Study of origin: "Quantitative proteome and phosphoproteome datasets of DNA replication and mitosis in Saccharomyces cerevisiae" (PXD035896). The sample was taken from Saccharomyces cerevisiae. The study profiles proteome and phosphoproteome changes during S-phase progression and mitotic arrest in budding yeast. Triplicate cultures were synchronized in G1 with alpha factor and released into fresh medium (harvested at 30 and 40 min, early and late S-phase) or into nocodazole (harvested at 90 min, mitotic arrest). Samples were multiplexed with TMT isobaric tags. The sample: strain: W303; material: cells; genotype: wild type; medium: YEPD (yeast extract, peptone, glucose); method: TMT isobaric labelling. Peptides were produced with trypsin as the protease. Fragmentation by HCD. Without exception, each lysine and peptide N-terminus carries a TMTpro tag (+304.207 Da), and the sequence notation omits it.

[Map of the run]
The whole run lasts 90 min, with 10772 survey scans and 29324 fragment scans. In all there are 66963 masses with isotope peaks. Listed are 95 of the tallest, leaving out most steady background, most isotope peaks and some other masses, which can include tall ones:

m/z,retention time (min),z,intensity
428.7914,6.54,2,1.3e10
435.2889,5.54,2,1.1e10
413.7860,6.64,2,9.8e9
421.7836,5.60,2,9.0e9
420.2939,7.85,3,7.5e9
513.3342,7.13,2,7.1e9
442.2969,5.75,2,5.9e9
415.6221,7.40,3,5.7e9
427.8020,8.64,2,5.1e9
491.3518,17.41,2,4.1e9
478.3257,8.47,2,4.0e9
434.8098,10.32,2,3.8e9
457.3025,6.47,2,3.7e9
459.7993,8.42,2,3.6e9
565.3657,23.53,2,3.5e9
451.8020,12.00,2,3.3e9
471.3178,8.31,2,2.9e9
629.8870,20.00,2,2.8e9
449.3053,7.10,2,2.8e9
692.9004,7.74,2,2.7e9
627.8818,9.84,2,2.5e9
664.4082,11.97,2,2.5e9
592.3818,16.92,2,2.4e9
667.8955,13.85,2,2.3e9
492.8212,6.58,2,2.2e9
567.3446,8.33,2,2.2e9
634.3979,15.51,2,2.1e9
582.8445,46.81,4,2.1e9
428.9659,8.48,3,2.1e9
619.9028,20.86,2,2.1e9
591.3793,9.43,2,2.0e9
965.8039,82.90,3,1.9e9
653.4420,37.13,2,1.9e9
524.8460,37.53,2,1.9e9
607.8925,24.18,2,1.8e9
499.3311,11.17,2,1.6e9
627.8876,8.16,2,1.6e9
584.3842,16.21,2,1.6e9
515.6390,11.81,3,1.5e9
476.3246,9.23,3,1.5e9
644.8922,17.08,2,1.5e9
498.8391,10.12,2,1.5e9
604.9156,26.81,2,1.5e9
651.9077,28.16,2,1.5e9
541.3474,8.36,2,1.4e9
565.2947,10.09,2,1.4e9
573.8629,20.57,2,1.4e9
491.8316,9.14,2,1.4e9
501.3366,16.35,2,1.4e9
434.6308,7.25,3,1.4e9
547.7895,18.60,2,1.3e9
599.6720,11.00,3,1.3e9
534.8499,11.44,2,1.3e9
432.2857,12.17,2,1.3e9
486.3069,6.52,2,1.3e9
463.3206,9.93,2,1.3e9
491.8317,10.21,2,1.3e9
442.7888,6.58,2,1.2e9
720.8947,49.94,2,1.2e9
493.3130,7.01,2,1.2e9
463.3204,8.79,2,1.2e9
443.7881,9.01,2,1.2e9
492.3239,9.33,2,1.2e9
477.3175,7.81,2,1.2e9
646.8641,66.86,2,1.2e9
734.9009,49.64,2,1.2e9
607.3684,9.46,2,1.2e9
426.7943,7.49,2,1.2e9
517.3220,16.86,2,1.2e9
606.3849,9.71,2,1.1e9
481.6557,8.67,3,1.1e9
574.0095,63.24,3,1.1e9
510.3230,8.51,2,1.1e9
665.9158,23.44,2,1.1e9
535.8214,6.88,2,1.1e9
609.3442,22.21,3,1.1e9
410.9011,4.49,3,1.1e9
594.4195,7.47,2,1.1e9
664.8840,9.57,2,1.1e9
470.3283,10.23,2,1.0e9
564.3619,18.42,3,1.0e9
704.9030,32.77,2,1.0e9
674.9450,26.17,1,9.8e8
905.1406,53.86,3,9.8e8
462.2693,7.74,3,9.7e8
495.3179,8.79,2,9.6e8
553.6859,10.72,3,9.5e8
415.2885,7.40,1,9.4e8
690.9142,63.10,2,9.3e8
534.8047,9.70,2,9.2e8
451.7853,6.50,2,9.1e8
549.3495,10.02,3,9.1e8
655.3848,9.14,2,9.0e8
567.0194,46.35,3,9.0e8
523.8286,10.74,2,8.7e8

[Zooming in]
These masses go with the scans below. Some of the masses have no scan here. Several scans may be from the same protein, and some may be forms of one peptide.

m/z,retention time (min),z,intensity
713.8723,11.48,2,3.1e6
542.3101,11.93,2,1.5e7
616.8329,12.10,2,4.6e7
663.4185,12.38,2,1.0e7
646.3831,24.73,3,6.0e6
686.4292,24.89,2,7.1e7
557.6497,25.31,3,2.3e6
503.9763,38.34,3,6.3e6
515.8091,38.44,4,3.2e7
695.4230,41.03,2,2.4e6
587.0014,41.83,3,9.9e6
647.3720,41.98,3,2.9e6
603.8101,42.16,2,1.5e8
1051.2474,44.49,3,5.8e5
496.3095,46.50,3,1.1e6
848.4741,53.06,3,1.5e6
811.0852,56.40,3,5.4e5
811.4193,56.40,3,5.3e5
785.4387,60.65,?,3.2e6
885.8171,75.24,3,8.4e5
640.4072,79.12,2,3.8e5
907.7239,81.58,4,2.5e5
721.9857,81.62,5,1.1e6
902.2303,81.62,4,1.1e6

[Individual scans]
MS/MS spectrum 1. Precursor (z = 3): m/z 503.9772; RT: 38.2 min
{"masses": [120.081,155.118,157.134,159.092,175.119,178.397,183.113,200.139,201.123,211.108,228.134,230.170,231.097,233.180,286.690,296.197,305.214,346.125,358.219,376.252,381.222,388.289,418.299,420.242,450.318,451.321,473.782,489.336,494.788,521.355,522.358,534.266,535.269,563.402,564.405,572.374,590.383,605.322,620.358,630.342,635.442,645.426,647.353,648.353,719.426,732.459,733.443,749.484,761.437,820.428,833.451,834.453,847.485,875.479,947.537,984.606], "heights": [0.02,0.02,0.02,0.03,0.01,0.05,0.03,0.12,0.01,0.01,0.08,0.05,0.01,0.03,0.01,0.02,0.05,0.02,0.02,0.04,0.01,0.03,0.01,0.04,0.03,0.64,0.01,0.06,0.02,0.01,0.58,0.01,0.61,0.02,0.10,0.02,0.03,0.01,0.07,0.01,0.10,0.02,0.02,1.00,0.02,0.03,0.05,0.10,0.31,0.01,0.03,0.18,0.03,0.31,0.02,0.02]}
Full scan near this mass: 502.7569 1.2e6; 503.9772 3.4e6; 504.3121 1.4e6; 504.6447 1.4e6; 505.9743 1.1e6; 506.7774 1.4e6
Assignment: DDLINLAK
Conf.: 0.99
Other candidates: none in contention
Source protein: Meiotic sister chromatid recombination protein 1 (MSC1, Q03104)
Identified fragments:
200.139 int. IN-CO
228.134 int. IN
305.214 whole tag
420.242 b1+
451.321 y1+
522.358 y2+
535.269 b2+
620.358 a3+
630.342 b3-H2O+
635.442 y3+
648.353 b3+
732.459 y4-NH3+
733.443 a4+
749.484 y4+
761.437 b4+
847.485 a5+
875.479 b5+

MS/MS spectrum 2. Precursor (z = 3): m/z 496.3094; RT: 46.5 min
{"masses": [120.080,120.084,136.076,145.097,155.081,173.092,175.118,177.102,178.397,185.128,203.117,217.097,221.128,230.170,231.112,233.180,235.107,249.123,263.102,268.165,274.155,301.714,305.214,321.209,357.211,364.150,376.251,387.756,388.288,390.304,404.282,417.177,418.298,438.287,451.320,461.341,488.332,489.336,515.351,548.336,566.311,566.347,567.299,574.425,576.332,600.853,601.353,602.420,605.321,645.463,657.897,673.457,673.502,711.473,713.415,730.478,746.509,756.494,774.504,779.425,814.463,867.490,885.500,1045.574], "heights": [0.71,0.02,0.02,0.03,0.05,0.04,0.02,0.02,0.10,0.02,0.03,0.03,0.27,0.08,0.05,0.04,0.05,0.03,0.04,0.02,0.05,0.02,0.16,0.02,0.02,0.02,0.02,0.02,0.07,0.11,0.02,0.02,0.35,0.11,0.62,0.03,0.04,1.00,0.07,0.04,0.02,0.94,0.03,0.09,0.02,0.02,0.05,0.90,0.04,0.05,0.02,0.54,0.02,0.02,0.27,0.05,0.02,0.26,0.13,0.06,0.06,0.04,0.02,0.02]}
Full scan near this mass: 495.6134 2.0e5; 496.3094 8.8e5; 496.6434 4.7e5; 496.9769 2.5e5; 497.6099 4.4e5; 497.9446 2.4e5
Assignment: LALATFDK
Conf.: 0.99
Other candidates: none in contention
Source protein: Leucine aminopeptidase 2 (LAP2, Q10740)
Identified fragments:
120.080 F immonium
145.097 int. AT-CO
155.081 int. AT-H2O
173.092 int. AT
185.128 int. AL
221.128 int. TF-CO
231.112 int. TF-H2O
235.107 int. FD-CO
249.123 int. TF
263.102 int. FD
305.214 whole tag
357.211 y3++
364.150 int. TFD
390.304 a1+
418.298 b1+
451.320 y1+
461.341 a2+
489.336 b2+
548.336 y2-H2O+
566.347 y2+
574.425 a3+
602.420 b3+
645.463 a4+
673.457 b4+
713.415 y3+
746.509 a5+
756.494 b5-H2O+
774.504 b5+
814.463 y4+
867.490 y5-H2O+
885.500 y5+

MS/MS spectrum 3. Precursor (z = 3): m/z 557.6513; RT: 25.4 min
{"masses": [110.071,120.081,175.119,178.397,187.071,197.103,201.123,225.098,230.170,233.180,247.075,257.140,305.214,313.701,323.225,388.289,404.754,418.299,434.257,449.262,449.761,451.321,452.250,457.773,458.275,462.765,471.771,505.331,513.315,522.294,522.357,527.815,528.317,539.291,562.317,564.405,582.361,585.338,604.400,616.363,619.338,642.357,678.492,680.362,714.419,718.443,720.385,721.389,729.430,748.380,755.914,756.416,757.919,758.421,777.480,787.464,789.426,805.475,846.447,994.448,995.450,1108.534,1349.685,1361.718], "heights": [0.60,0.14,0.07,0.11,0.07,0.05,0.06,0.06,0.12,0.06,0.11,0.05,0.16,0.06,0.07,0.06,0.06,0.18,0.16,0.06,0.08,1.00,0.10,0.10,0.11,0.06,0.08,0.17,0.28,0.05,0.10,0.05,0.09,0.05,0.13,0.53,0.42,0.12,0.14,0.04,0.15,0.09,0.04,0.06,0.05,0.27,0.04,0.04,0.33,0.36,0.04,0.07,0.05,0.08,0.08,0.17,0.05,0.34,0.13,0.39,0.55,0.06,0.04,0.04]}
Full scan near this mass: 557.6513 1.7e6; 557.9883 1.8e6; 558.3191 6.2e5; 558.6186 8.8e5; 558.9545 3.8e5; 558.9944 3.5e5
Assignment: EQGEMDIIK
Conf.: 0.90
Other candidates: none in contention
Source protein: Altered inheritance of mitochondria protein 41, mitochondrial (AIM41, Q12032)
Identified fragments:
305.214 whole tag
434.257 b1+
451.321 y1+
562.317 b2+
564.405 y2+
619.338 b3+
720.385 a4+
748.380 b4+
994.448 b6+

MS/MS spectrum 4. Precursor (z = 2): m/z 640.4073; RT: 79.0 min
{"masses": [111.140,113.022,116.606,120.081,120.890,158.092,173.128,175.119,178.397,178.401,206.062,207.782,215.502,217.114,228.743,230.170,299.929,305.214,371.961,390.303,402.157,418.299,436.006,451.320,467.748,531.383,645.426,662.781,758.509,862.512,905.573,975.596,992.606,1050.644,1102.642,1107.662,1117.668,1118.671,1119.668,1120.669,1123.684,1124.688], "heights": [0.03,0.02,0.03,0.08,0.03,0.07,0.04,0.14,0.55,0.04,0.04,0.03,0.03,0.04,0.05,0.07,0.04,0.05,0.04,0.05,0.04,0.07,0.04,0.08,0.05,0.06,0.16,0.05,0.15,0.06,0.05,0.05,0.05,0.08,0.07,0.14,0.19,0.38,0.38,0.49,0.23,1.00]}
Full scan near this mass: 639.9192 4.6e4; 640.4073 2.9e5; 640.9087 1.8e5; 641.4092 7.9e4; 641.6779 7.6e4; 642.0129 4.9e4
Assignment: LLNLFSIR
Conf.: 0.99
Other candidates: none in contention
Source protein: ATP-dependent RNA helicase MRH4, mitochondrial (MRH4, P53166)
Identified fragments:
120.081 F immonium
158.092 y1-NH3+
175.119 y1+
305.214 whole tag
390.303 a1+
418.299 b1+
531.383 b2+
645.426 b3+
758.509 b4+
862.512 y7+
905.573 b5+
992.606 b6+

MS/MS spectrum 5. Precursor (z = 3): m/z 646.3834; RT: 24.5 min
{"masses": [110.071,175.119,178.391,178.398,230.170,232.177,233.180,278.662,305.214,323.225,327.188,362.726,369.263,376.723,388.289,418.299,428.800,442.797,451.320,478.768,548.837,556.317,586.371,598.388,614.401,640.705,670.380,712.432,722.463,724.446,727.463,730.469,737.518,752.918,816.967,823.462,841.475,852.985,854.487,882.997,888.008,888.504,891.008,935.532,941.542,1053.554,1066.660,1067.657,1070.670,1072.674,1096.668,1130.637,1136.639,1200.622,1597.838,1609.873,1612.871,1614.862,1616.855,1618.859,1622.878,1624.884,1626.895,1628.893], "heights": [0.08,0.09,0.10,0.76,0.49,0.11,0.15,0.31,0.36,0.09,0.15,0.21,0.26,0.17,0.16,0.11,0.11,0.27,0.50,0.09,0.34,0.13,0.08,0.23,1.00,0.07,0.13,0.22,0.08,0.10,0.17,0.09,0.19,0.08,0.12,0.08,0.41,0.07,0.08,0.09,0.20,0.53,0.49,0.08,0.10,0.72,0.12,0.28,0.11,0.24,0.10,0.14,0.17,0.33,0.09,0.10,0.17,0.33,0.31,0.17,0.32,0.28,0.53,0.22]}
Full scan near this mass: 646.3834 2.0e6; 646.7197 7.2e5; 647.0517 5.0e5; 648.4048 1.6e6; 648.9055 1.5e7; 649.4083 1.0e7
Assignment: KFPDENFK
Conf.: 0.99
Other candidates: none in contention
Source protein: Peptidyl-prolyl cis-trans isomerase (CPR1, P14832)
Identified fragments:
305.214 whole tag
369.263 b1++
442.797 b2++
451.320 y1+
548.837 b4++
598.388 y2+
640.705 p-NH3+++
670.380 b6++
712.432 y3+
737.518 b1+
823.462 y4-H2O+
841.475 y4+
1053.554 y6+
1096.668 b4+
1200.622 y7+

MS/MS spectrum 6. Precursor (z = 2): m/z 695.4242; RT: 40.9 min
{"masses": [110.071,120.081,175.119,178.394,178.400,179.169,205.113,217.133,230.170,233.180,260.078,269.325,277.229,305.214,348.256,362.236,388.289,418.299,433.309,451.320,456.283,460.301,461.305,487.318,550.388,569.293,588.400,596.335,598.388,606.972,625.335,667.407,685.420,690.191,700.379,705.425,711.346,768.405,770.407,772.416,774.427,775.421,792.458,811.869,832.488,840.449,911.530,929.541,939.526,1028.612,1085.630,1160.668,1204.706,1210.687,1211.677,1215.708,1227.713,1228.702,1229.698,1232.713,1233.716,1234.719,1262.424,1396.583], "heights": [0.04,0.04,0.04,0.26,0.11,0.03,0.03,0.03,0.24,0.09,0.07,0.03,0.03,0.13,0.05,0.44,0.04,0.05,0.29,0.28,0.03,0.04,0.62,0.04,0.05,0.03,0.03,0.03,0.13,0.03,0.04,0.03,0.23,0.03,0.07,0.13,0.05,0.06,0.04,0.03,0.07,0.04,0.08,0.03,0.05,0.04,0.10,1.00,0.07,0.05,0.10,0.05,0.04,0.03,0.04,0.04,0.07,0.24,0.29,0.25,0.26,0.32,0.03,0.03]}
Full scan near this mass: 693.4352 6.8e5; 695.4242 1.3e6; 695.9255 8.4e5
Assignment: GVPFSFK
Conf.: 0.99
Other candidates: none in contention
Source protein: Small ribosomal subunit protein uS11m (MRPS18, P42847)
Identified fragments:
120.081 F immonium
305.214 whole tag
362.236 b1+
433.309 a2+
451.320 y1+
461.305 b2+
598.388 y2+
667.407 y3-H2O+
685.420 y3+
705.425 b4+
792.458 b5+
832.488 y4+
911.530 y5-H2O+
929.541 y5+
939.526 b6+
1028.612 y6+

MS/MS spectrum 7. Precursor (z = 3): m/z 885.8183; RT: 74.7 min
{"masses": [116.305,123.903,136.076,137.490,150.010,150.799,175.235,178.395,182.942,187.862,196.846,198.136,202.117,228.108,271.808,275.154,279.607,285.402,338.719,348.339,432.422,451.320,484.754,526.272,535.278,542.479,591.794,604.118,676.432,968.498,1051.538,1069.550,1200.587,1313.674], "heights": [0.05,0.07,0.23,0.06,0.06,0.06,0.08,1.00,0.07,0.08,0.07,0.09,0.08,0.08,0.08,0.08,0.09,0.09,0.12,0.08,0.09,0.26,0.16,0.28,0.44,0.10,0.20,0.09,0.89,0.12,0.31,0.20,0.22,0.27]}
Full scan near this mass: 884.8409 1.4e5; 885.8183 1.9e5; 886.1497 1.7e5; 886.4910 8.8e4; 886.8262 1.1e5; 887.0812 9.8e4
Assignment: GLTYNDTMLYYLNLPQK
Conf.: 0.90
Other candidates: none in contention
Source protein: Small ribosomal subunit protein uS11m (MRPS18, P42847)
Identified fragments:
136.076 Y immonium
338.719 y3++
451.320 y1+
676.432 y3+
968.498 b6+
1051.538 b7-H2O+
1069.550 b7+
1200.587 b8+
1313.674 b9+

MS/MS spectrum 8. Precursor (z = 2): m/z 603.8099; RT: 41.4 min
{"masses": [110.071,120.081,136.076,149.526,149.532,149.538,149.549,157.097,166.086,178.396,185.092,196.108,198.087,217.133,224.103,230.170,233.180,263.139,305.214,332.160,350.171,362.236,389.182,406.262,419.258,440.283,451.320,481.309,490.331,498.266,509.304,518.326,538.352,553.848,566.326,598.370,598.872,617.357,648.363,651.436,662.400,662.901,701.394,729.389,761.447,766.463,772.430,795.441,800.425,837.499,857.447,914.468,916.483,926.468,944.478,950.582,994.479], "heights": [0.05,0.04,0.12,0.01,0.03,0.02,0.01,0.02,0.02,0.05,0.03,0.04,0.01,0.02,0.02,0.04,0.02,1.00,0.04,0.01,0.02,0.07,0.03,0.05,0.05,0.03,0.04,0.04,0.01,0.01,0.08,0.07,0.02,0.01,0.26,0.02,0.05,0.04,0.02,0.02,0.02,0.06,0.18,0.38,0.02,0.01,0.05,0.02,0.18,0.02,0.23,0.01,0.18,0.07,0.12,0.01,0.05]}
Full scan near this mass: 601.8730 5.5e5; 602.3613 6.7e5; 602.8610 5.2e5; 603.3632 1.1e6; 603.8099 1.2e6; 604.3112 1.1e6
Assignment: GFGYAGSPF
Conf.: 0.99
Other candidates: none in contention
Source protein: Peptidyl-prolyl cis-trans isomerase (CPR1, P14832)
Identified fragments:
120.081 F immonium
136.076 Y immonium
157.097 int. SP-CO
166.086 y1+
185.092 int. SP
263.139 y2+
305.214 whole tag
332.160 y3-H2O+
350.171 y3+
362.236 b1+
389.182 y4-H2O+
481.309 a2+
509.304 b2+
566.326 b3+
701.394 a4+
729.389 b4+
772.430 a5+
800.425 b5+
857.447 b6+
916.483 a7+
926.468 b7-H2O+
944.478 b7+

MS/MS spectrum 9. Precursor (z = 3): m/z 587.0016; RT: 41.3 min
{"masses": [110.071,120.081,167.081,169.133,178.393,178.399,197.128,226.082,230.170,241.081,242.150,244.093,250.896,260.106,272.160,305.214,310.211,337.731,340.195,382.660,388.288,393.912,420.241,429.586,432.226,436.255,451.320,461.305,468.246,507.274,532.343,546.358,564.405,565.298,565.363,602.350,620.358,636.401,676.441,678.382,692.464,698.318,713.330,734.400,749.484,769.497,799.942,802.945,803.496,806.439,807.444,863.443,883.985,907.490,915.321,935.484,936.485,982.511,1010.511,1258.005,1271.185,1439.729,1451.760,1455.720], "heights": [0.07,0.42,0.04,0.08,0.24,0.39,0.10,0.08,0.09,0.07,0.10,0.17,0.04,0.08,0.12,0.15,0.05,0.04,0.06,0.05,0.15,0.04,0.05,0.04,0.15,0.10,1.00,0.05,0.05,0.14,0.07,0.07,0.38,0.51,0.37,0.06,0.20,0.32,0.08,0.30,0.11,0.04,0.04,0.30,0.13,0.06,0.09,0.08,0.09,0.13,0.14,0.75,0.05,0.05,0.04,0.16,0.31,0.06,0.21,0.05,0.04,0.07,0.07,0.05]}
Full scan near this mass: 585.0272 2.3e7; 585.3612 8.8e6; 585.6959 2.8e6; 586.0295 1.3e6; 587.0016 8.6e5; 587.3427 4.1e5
Assignment: DSINEFLANK
Conf.: 0.99
Other candidates: none in contention
Source protein: Altered inheritance of mitochondria protein 41, mitochondrial (AIM41, Q12032)
Identified fragments:
120.081 F immonium
226.082 int. NE-H2O
244.093 int. NE
305.214 whole tag
420.241 b1+
451.320 y1+
507.274 b2+
565.363 y2+
602.350 b3-H2O+
620.358 b3+
636.401 y3+
734.400 b4+
749.484 y4+
863.443 b5+
982.511 a6+
1010.511 b6+

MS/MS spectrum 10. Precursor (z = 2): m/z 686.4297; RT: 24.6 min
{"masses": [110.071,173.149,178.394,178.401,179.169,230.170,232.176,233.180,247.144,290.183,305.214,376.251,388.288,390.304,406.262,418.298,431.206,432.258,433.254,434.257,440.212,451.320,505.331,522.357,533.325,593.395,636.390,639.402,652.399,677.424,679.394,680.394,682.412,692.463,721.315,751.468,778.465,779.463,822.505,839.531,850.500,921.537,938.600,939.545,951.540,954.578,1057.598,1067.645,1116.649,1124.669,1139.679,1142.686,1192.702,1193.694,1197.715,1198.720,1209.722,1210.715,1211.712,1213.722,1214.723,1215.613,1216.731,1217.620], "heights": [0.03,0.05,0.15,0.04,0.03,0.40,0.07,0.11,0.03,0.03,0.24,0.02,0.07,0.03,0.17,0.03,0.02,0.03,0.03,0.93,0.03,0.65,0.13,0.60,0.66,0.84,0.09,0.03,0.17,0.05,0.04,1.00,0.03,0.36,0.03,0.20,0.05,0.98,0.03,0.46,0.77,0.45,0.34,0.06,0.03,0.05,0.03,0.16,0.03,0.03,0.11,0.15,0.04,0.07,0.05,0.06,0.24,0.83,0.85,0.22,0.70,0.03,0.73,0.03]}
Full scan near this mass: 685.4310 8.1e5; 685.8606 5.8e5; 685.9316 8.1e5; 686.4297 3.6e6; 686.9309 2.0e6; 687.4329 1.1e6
Assignment: EVFVAAK
Conf.: 0.99
Other candidates: none in contention
Source protein: Glutaredoxin-2 (GRX2, P17695)
Identified fragments:
247.144 int. VF
305.214 whole tag
406.262 a1+
434.257 b1+
451.320 y1+
505.331 a2+
522.357 y2+
533.325 b2+
593.395 y3+
652.399 a3+
677.424 p-H2O++
680.394 b3+
692.463 y4+
751.468 a4+
779.463 b4+
822.505 y5-NH3+
839.531 y5+
850.500 b5+
921.537 b6+
938.600 y6+

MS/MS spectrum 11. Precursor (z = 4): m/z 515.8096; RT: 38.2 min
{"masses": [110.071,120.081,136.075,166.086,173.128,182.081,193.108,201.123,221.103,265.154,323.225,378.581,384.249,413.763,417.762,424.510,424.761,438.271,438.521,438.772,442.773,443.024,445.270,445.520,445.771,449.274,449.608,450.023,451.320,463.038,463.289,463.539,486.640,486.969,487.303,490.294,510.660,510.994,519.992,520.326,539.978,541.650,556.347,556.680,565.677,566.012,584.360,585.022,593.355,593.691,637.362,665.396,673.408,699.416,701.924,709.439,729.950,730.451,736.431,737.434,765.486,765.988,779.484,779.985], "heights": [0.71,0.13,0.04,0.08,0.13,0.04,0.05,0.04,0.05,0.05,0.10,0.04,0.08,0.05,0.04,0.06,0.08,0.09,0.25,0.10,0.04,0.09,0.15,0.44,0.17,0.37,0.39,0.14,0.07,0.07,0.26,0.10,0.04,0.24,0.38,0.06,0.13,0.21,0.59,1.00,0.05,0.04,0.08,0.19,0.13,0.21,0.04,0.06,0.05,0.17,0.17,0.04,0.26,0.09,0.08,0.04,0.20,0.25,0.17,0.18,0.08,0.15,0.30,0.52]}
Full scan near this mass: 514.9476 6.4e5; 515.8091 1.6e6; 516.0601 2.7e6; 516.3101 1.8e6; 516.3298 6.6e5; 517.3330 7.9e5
Assignment: none found

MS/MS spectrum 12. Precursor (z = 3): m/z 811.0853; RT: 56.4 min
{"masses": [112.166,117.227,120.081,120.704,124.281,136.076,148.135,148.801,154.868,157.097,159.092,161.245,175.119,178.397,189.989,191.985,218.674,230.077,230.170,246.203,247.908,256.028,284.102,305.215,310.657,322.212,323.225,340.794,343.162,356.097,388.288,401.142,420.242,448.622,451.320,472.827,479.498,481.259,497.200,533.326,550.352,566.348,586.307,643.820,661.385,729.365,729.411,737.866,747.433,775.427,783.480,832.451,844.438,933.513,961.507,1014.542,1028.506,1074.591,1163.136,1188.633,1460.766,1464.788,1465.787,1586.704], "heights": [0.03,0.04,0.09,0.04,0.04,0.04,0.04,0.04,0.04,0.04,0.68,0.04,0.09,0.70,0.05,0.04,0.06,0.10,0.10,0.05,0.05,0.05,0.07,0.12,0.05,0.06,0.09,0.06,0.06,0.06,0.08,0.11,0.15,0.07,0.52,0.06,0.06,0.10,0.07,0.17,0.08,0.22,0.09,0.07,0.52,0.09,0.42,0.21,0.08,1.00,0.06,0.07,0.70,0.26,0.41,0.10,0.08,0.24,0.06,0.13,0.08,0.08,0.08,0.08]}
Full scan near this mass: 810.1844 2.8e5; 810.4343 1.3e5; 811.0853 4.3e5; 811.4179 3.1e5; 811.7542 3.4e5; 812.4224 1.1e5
Assignment: DLQNWLNDNGIDYDK
Conf.: 0.99
Other candidates: none in contention
Source protein: Meiotic sister chromatid recombination protein 1 (MSC1, Q03104)
Identified fragments:
136.076 Y immonium
159.092 W immonium
230.077 int. ND
305.215 whole tag
343.162 int. LND
401.142 int. NDNG
420.242 b1+
451.320 y1+
533.326 b2+
566.348 y2+
661.385 b3+
729.411 y3+
747.433 a4+
775.427 b4+
844.438 y4+
933.513 a5+
961.507 b5+
1014.542 y6+
1074.591 b6+
1188.633 b7+

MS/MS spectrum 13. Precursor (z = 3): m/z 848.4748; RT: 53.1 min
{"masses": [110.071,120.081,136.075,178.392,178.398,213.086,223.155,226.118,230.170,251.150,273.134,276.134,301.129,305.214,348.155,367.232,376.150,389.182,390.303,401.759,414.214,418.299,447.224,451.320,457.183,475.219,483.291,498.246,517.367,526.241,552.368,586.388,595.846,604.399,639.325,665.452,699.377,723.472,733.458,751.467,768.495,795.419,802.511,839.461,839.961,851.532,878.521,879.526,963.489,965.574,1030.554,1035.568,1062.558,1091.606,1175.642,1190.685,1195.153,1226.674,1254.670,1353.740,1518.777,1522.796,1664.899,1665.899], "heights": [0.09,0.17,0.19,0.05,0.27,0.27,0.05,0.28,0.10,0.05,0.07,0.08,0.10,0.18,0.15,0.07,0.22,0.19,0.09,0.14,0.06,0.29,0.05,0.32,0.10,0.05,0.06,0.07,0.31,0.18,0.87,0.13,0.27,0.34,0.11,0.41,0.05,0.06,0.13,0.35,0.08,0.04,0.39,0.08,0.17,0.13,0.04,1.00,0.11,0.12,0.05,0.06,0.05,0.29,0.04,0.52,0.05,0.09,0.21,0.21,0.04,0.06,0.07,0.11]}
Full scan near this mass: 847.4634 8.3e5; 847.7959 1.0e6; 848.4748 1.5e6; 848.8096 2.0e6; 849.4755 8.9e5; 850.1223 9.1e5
Assignment: LVSFQPDYVPQYHITK
Conf.: 0.99
Other candidates: none in contention
Source protein: Uncharacterized protein YOL098C (YOL098C, Q12496)
Identified fragments:
110.071 H immonium
120.081 F immonium
136.075 Y immonium
213.086 int. PD
223.155 int. HI-CO
226.118 int. QP
251.150 int. HI
273.134 int. YH-CO
276.134 int. FQ
301.129 int. YH
305.214 whole tag
376.150 int. PDY
389.182 int. PQY
390.303 a1+
401.759 y4++
414.214 int. YHI
418.299 b1+
451.320 y1+
475.219 int. PDYV
483.291 y5++
517.367 b2+
526.241 int. PQYH
552.368 y2+
586.388 b3-H2O+
595.846 y7++
604.399 b3+
639.325 int. PQYHI
665.452 y3+
723.472 a4+
733.458 b4-H2O+
751.467 b4+
802.511 y4+
851.532 a5+
879.526 b5+
965.574 y5+
1091.606 b7+
1190.685 y7+
1226.674 a8+
1254.670 b8+
1353.740 b9+
1664.899 y11+
1665.899 y11+ isotope

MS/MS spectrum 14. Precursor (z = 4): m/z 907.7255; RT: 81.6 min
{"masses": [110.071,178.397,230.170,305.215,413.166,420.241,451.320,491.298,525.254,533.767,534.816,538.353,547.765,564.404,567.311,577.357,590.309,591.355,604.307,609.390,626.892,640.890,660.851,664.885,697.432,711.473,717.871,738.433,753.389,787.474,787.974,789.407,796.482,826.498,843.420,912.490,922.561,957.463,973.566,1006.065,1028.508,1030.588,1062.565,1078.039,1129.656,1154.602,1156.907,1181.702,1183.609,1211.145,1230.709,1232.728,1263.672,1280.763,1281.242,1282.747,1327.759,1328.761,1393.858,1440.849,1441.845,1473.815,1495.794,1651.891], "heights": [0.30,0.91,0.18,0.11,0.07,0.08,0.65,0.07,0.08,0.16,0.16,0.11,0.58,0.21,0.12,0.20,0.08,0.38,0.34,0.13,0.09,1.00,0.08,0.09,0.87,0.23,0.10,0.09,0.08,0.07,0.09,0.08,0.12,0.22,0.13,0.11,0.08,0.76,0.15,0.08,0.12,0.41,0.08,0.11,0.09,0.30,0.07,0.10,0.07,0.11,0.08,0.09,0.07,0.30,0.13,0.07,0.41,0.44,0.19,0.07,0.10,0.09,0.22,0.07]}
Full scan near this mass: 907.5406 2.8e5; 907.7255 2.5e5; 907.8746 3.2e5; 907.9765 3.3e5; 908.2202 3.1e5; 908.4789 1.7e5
Assignment: no confident match

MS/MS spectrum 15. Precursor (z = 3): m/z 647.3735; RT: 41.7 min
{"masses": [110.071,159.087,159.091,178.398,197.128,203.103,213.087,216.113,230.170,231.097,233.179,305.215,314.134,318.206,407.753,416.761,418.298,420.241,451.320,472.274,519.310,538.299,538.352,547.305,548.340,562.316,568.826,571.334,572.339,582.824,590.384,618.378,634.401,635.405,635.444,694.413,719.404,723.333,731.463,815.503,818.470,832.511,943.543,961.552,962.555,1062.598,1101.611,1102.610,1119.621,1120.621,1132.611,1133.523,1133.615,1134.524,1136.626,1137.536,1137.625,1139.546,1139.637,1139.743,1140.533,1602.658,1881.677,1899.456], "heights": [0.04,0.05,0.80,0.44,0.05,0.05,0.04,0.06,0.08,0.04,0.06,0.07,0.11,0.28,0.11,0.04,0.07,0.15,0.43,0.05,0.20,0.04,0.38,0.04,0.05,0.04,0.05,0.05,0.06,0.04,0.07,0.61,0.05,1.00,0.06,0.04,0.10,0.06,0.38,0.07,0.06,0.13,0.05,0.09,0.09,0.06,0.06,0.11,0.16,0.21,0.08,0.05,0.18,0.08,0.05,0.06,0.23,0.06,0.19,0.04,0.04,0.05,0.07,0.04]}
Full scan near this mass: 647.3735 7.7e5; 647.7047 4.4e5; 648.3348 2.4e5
Assignment: DVVITETGWPSK
Conf.: 0.99
Other candidates: none in contention
Source protein: Probable family 17 glucosidase SCW10 (SCW10, Q04951)
Identified fragments:
159.091 W immonium
203.103 int. TE-CO
213.087 int. TE-H2O
231.097 int. TE
305.215 whole tag
318.206 y3++
420.241 b1+
451.320 y1+
519.310 b2+
538.352 y2+
590.384 a3+
618.378 b3+
635.405 y3+
731.463 b4+
832.511 b5+
943.543 b6-H2O+
961.552 b6+
962.555 b6+ isotope
1062.598 b7+
1101.611 b8-H2O+
1119.621 b8+
1120.621 b8+ isotope

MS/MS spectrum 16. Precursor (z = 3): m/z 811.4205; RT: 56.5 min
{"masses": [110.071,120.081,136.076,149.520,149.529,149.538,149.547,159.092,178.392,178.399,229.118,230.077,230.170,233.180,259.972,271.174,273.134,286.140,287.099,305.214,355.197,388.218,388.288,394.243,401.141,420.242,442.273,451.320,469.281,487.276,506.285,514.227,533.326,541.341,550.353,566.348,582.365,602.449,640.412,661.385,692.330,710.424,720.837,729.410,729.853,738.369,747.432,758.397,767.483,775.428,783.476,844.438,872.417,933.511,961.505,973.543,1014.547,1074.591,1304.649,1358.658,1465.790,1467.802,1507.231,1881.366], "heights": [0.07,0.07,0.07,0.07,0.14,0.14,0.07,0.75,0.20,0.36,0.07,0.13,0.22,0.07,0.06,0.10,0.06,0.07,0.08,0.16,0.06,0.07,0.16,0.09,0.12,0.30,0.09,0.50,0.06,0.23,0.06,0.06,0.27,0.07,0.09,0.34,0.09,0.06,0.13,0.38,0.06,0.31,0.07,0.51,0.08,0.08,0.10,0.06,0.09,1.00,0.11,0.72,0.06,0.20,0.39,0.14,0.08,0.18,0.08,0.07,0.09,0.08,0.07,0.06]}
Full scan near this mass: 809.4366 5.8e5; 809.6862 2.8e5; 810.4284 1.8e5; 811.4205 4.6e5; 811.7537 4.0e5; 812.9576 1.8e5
Assignment: DLQNWLNDNGIDYDK at M+1
Conf.: 0.90
Other candidates: DLQNWLN[Deamidated]DNGIDYDK (confidence 0.05)
The extra dalton could be deamidation or an isotope peak.
Source protein: Meiotic sister chromatid recombination protein 1 (MSC1, Q03104)
Identified fragments under the best match:
136.076 Y immonium
159.092 W immonium
229.118 int. ID
230.077 int. ND
286.140 int. GID
287.099 int. DNG
305.214 whole tag
401.141 int. NDNG
420.242 b1+
451.320 y1+
533.326 b2+
566.348 y2+
661.385 b3+
729.410 y3+
747.432 a4+
758.397 b4-NH3+
775.428 b4+
844.438 y4+
933.511 a5+
961.505 b5+
1014.547 y6+
1074.591 b6+

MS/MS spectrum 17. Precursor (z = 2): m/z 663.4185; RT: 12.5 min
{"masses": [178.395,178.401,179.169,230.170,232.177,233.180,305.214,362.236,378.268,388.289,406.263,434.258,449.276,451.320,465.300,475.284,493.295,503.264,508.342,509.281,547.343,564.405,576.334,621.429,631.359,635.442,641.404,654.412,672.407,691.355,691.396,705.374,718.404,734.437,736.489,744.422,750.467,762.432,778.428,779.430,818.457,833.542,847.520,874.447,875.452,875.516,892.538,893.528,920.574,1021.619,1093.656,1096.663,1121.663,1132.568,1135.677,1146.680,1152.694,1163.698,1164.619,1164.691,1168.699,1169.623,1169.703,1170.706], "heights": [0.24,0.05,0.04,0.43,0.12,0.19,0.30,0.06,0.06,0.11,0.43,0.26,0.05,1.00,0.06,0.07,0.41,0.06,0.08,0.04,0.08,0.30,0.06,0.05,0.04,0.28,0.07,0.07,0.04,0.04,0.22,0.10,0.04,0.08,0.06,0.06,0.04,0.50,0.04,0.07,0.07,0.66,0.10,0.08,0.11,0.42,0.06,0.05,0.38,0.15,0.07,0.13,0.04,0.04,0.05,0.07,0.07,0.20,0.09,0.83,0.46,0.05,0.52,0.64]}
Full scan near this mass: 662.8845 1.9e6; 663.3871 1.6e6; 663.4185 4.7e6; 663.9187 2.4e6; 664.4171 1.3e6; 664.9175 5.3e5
Assignment: TSPTAIK
Conf.: 0.99
Other candidates: none in contention
Source protein: Altered inheritance of mitochondria protein 41, mitochondrial (AIM41, Q12032)
Identified fragments:
305.214 whole tag
378.268 a1+
406.263 b1+
451.320 y1+
465.300 a2+
475.284 b2-H2O+
493.295 b2+
564.405 y2+
635.442 y3+
654.412 p-H2O++
691.396 b4+
734.437 a5+
736.489 y4+
744.422 b5-H2O+
762.432 b5+
833.542 y5+
847.520 a6+
875.516 b6+
920.574 y6+

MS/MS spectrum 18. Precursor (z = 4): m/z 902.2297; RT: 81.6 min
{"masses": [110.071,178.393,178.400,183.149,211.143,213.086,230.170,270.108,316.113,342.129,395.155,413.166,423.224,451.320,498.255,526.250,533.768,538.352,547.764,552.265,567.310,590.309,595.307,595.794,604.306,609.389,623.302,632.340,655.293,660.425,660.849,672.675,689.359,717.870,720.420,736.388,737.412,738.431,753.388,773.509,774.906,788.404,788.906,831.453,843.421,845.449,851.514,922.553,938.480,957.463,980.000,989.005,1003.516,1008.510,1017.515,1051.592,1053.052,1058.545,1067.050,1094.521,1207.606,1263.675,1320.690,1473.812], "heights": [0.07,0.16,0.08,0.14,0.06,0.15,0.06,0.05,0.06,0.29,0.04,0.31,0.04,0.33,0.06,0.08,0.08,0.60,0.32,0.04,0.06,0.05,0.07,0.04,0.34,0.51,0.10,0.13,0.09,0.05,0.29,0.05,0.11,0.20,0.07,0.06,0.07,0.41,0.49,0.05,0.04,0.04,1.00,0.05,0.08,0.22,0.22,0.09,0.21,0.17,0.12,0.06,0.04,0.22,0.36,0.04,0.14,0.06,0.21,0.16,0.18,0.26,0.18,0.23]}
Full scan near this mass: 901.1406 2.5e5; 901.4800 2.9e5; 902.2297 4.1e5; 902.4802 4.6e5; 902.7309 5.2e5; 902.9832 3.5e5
Assignment: FDFENHLIGGAAIDATGVPLPDEALEASK
Conf.: 0.99
Other candidates: none in contention
Source protein: 3-isopropylmalate dehydrogenase (LEU2, P04173)
Identified fragments:
110.071 H immonium
183.149 int. PL-CO
211.143 int. PL
213.086 int. PD
316.113 int. DEA
342.129 int. PDE
413.166 int. PDEA
423.224 int. PLPD
451.320 y1+
526.250 int. PDEAL
538.352 y2+
547.764 b6++
552.265 int. PLPDE
567.310 b2+
595.307 b7-H2O++
595.794 b7-NH3++
604.306 b7++
609.389 y3+
623.302 int. PLPDEA
632.340 y9++
655.293 int. PDEALE
660.849 b8++
689.359 b9++
717.870 b10++
720.420 y4-H2O+
737.412 y11++
738.431 y4+
753.388 b11++
788.906 b12++
843.421 b4+
845.449 b13++
851.514 y5+
922.553 y6+
938.480 b15++
957.463 b5+
980.000 b16-H2O++
989.005 b16++
1008.510 b17-H2O++
1017.515 b17++
1051.592 y7+
1058.545 b18-NH3++
1067.050 b18++
1094.521 b6+
1207.606 b7+
1263.675 y9+
1320.690 b8+
1473.812 y11+

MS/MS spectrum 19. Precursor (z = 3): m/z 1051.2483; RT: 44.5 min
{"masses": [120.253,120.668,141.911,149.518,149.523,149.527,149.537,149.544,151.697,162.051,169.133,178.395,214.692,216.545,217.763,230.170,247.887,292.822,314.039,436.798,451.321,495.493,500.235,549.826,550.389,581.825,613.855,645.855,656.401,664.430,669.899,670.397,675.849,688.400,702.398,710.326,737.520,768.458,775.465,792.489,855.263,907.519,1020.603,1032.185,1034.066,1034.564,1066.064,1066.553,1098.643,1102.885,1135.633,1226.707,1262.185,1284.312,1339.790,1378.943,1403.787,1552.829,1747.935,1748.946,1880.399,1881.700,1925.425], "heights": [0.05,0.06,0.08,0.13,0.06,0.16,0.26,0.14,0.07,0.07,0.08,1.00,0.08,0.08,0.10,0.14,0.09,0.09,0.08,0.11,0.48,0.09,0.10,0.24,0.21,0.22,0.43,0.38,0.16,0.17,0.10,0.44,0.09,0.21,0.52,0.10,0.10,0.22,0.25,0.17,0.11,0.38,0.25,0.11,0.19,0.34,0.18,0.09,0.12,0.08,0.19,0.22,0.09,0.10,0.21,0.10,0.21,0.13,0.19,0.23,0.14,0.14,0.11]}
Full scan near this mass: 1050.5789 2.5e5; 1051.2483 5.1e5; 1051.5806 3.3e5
Assignment: KYM[Oxidation]DQLPVSSELDIDQNVK at M+1
Conf.: 0.99
Other candidates: none in contention
Source protein: Altered inheritance of mitochondria protein 41, mitochondrial (AIM41, Q12032)
Identified fragments:
451.321 y1+
500.235 int. PVSSE
550.389 y2+
581.825 b4++
645.855 b5++
664.430 y3+
702.398 b6++
737.520 b1+
775.465 y4-NH3+
792.489 y4+
907.519 y5+
1020.603 y6+
1066.064 b13++
1098.643 b4-CH4SO+
1135.633 y7+
1226.707 b5-CH4SO+
1339.790 b6-CH4SO+
1403.787 b6+
1747.935 y13+
1748.946 y13+ isotope

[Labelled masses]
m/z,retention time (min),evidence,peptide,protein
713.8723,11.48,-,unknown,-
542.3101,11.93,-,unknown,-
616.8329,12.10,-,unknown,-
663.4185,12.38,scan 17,TSPTAIK,AIM41
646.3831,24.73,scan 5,KFPDENFK,CPR1
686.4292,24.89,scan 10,EVFVAAK,GRX2
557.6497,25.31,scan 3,EQGEMDIIK,AIM41
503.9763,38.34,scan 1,DDLINLAK,MSC1
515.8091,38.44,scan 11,unknown,-
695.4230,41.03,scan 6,GVPFSFK,MRPS18
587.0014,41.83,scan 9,DSINEFLANK,AIM41
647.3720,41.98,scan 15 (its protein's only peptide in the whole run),DVVITETGWPSK,SCW10 (rests on one peptide)
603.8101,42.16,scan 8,GFGYAGSPF,CPR1
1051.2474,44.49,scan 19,KYM[Oxidation]DQLPVSSELDIDQNVK at M+1,AIM41
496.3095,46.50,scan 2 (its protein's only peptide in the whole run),LALATFDK,LAP2 (rests on one peptide)
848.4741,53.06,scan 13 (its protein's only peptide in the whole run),LVSFQPDYVPQYHITK,YOL098C (rests on one peptide)
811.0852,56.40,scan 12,DLQNWLNDNGIDYDK,MSC1
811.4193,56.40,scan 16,DLQNWLNDNGIDYDK at M+1,MSC1
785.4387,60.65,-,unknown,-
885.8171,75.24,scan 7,GLTYNDTMLYYLNLPQK,MRPS18
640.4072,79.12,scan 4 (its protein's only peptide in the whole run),LLNLFSIR,MRH4 (rests on one peptide)
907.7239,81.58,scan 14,unknown,-
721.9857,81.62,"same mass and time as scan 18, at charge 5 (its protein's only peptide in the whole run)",FDFENHLIGGAAIDATGVPLPDEALEASK,LEU2 (rests on one peptide)
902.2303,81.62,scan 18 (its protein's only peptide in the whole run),FDFENHLIGGAAIDATGVPLPDEALEASK,LEU2 (rests on one peptide)

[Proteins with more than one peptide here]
- Scans 1, 12 and 16: 2 peptides of Meiotic sister chromatid recombination protein 1 (MSC1, Q03104). These scans cover residues 172-186 and 473-480 of its 513 residues.
- Scans 3, 9, 17 and 19: 4 peptides of Altered inheritance of mitochondria protein 41, mitochondrial (AIM41, Q12032). These scans cover residues 88-97, 105-132 and 167-173 of its 185 residues.
- Scans 5 and 8: 2 peptides of Peptidyl-prolyl cis-trans isomerase (CPR1, P14832). These scans cover residues 43-51 and 80-87 of its 162 residues.
- Scans 6 and 7: 2 peptides of Small ribosomal subunit protein uS11m (MRPS18, P42847). These scans cover residues 30-36 and 105-121 of its 217 residues.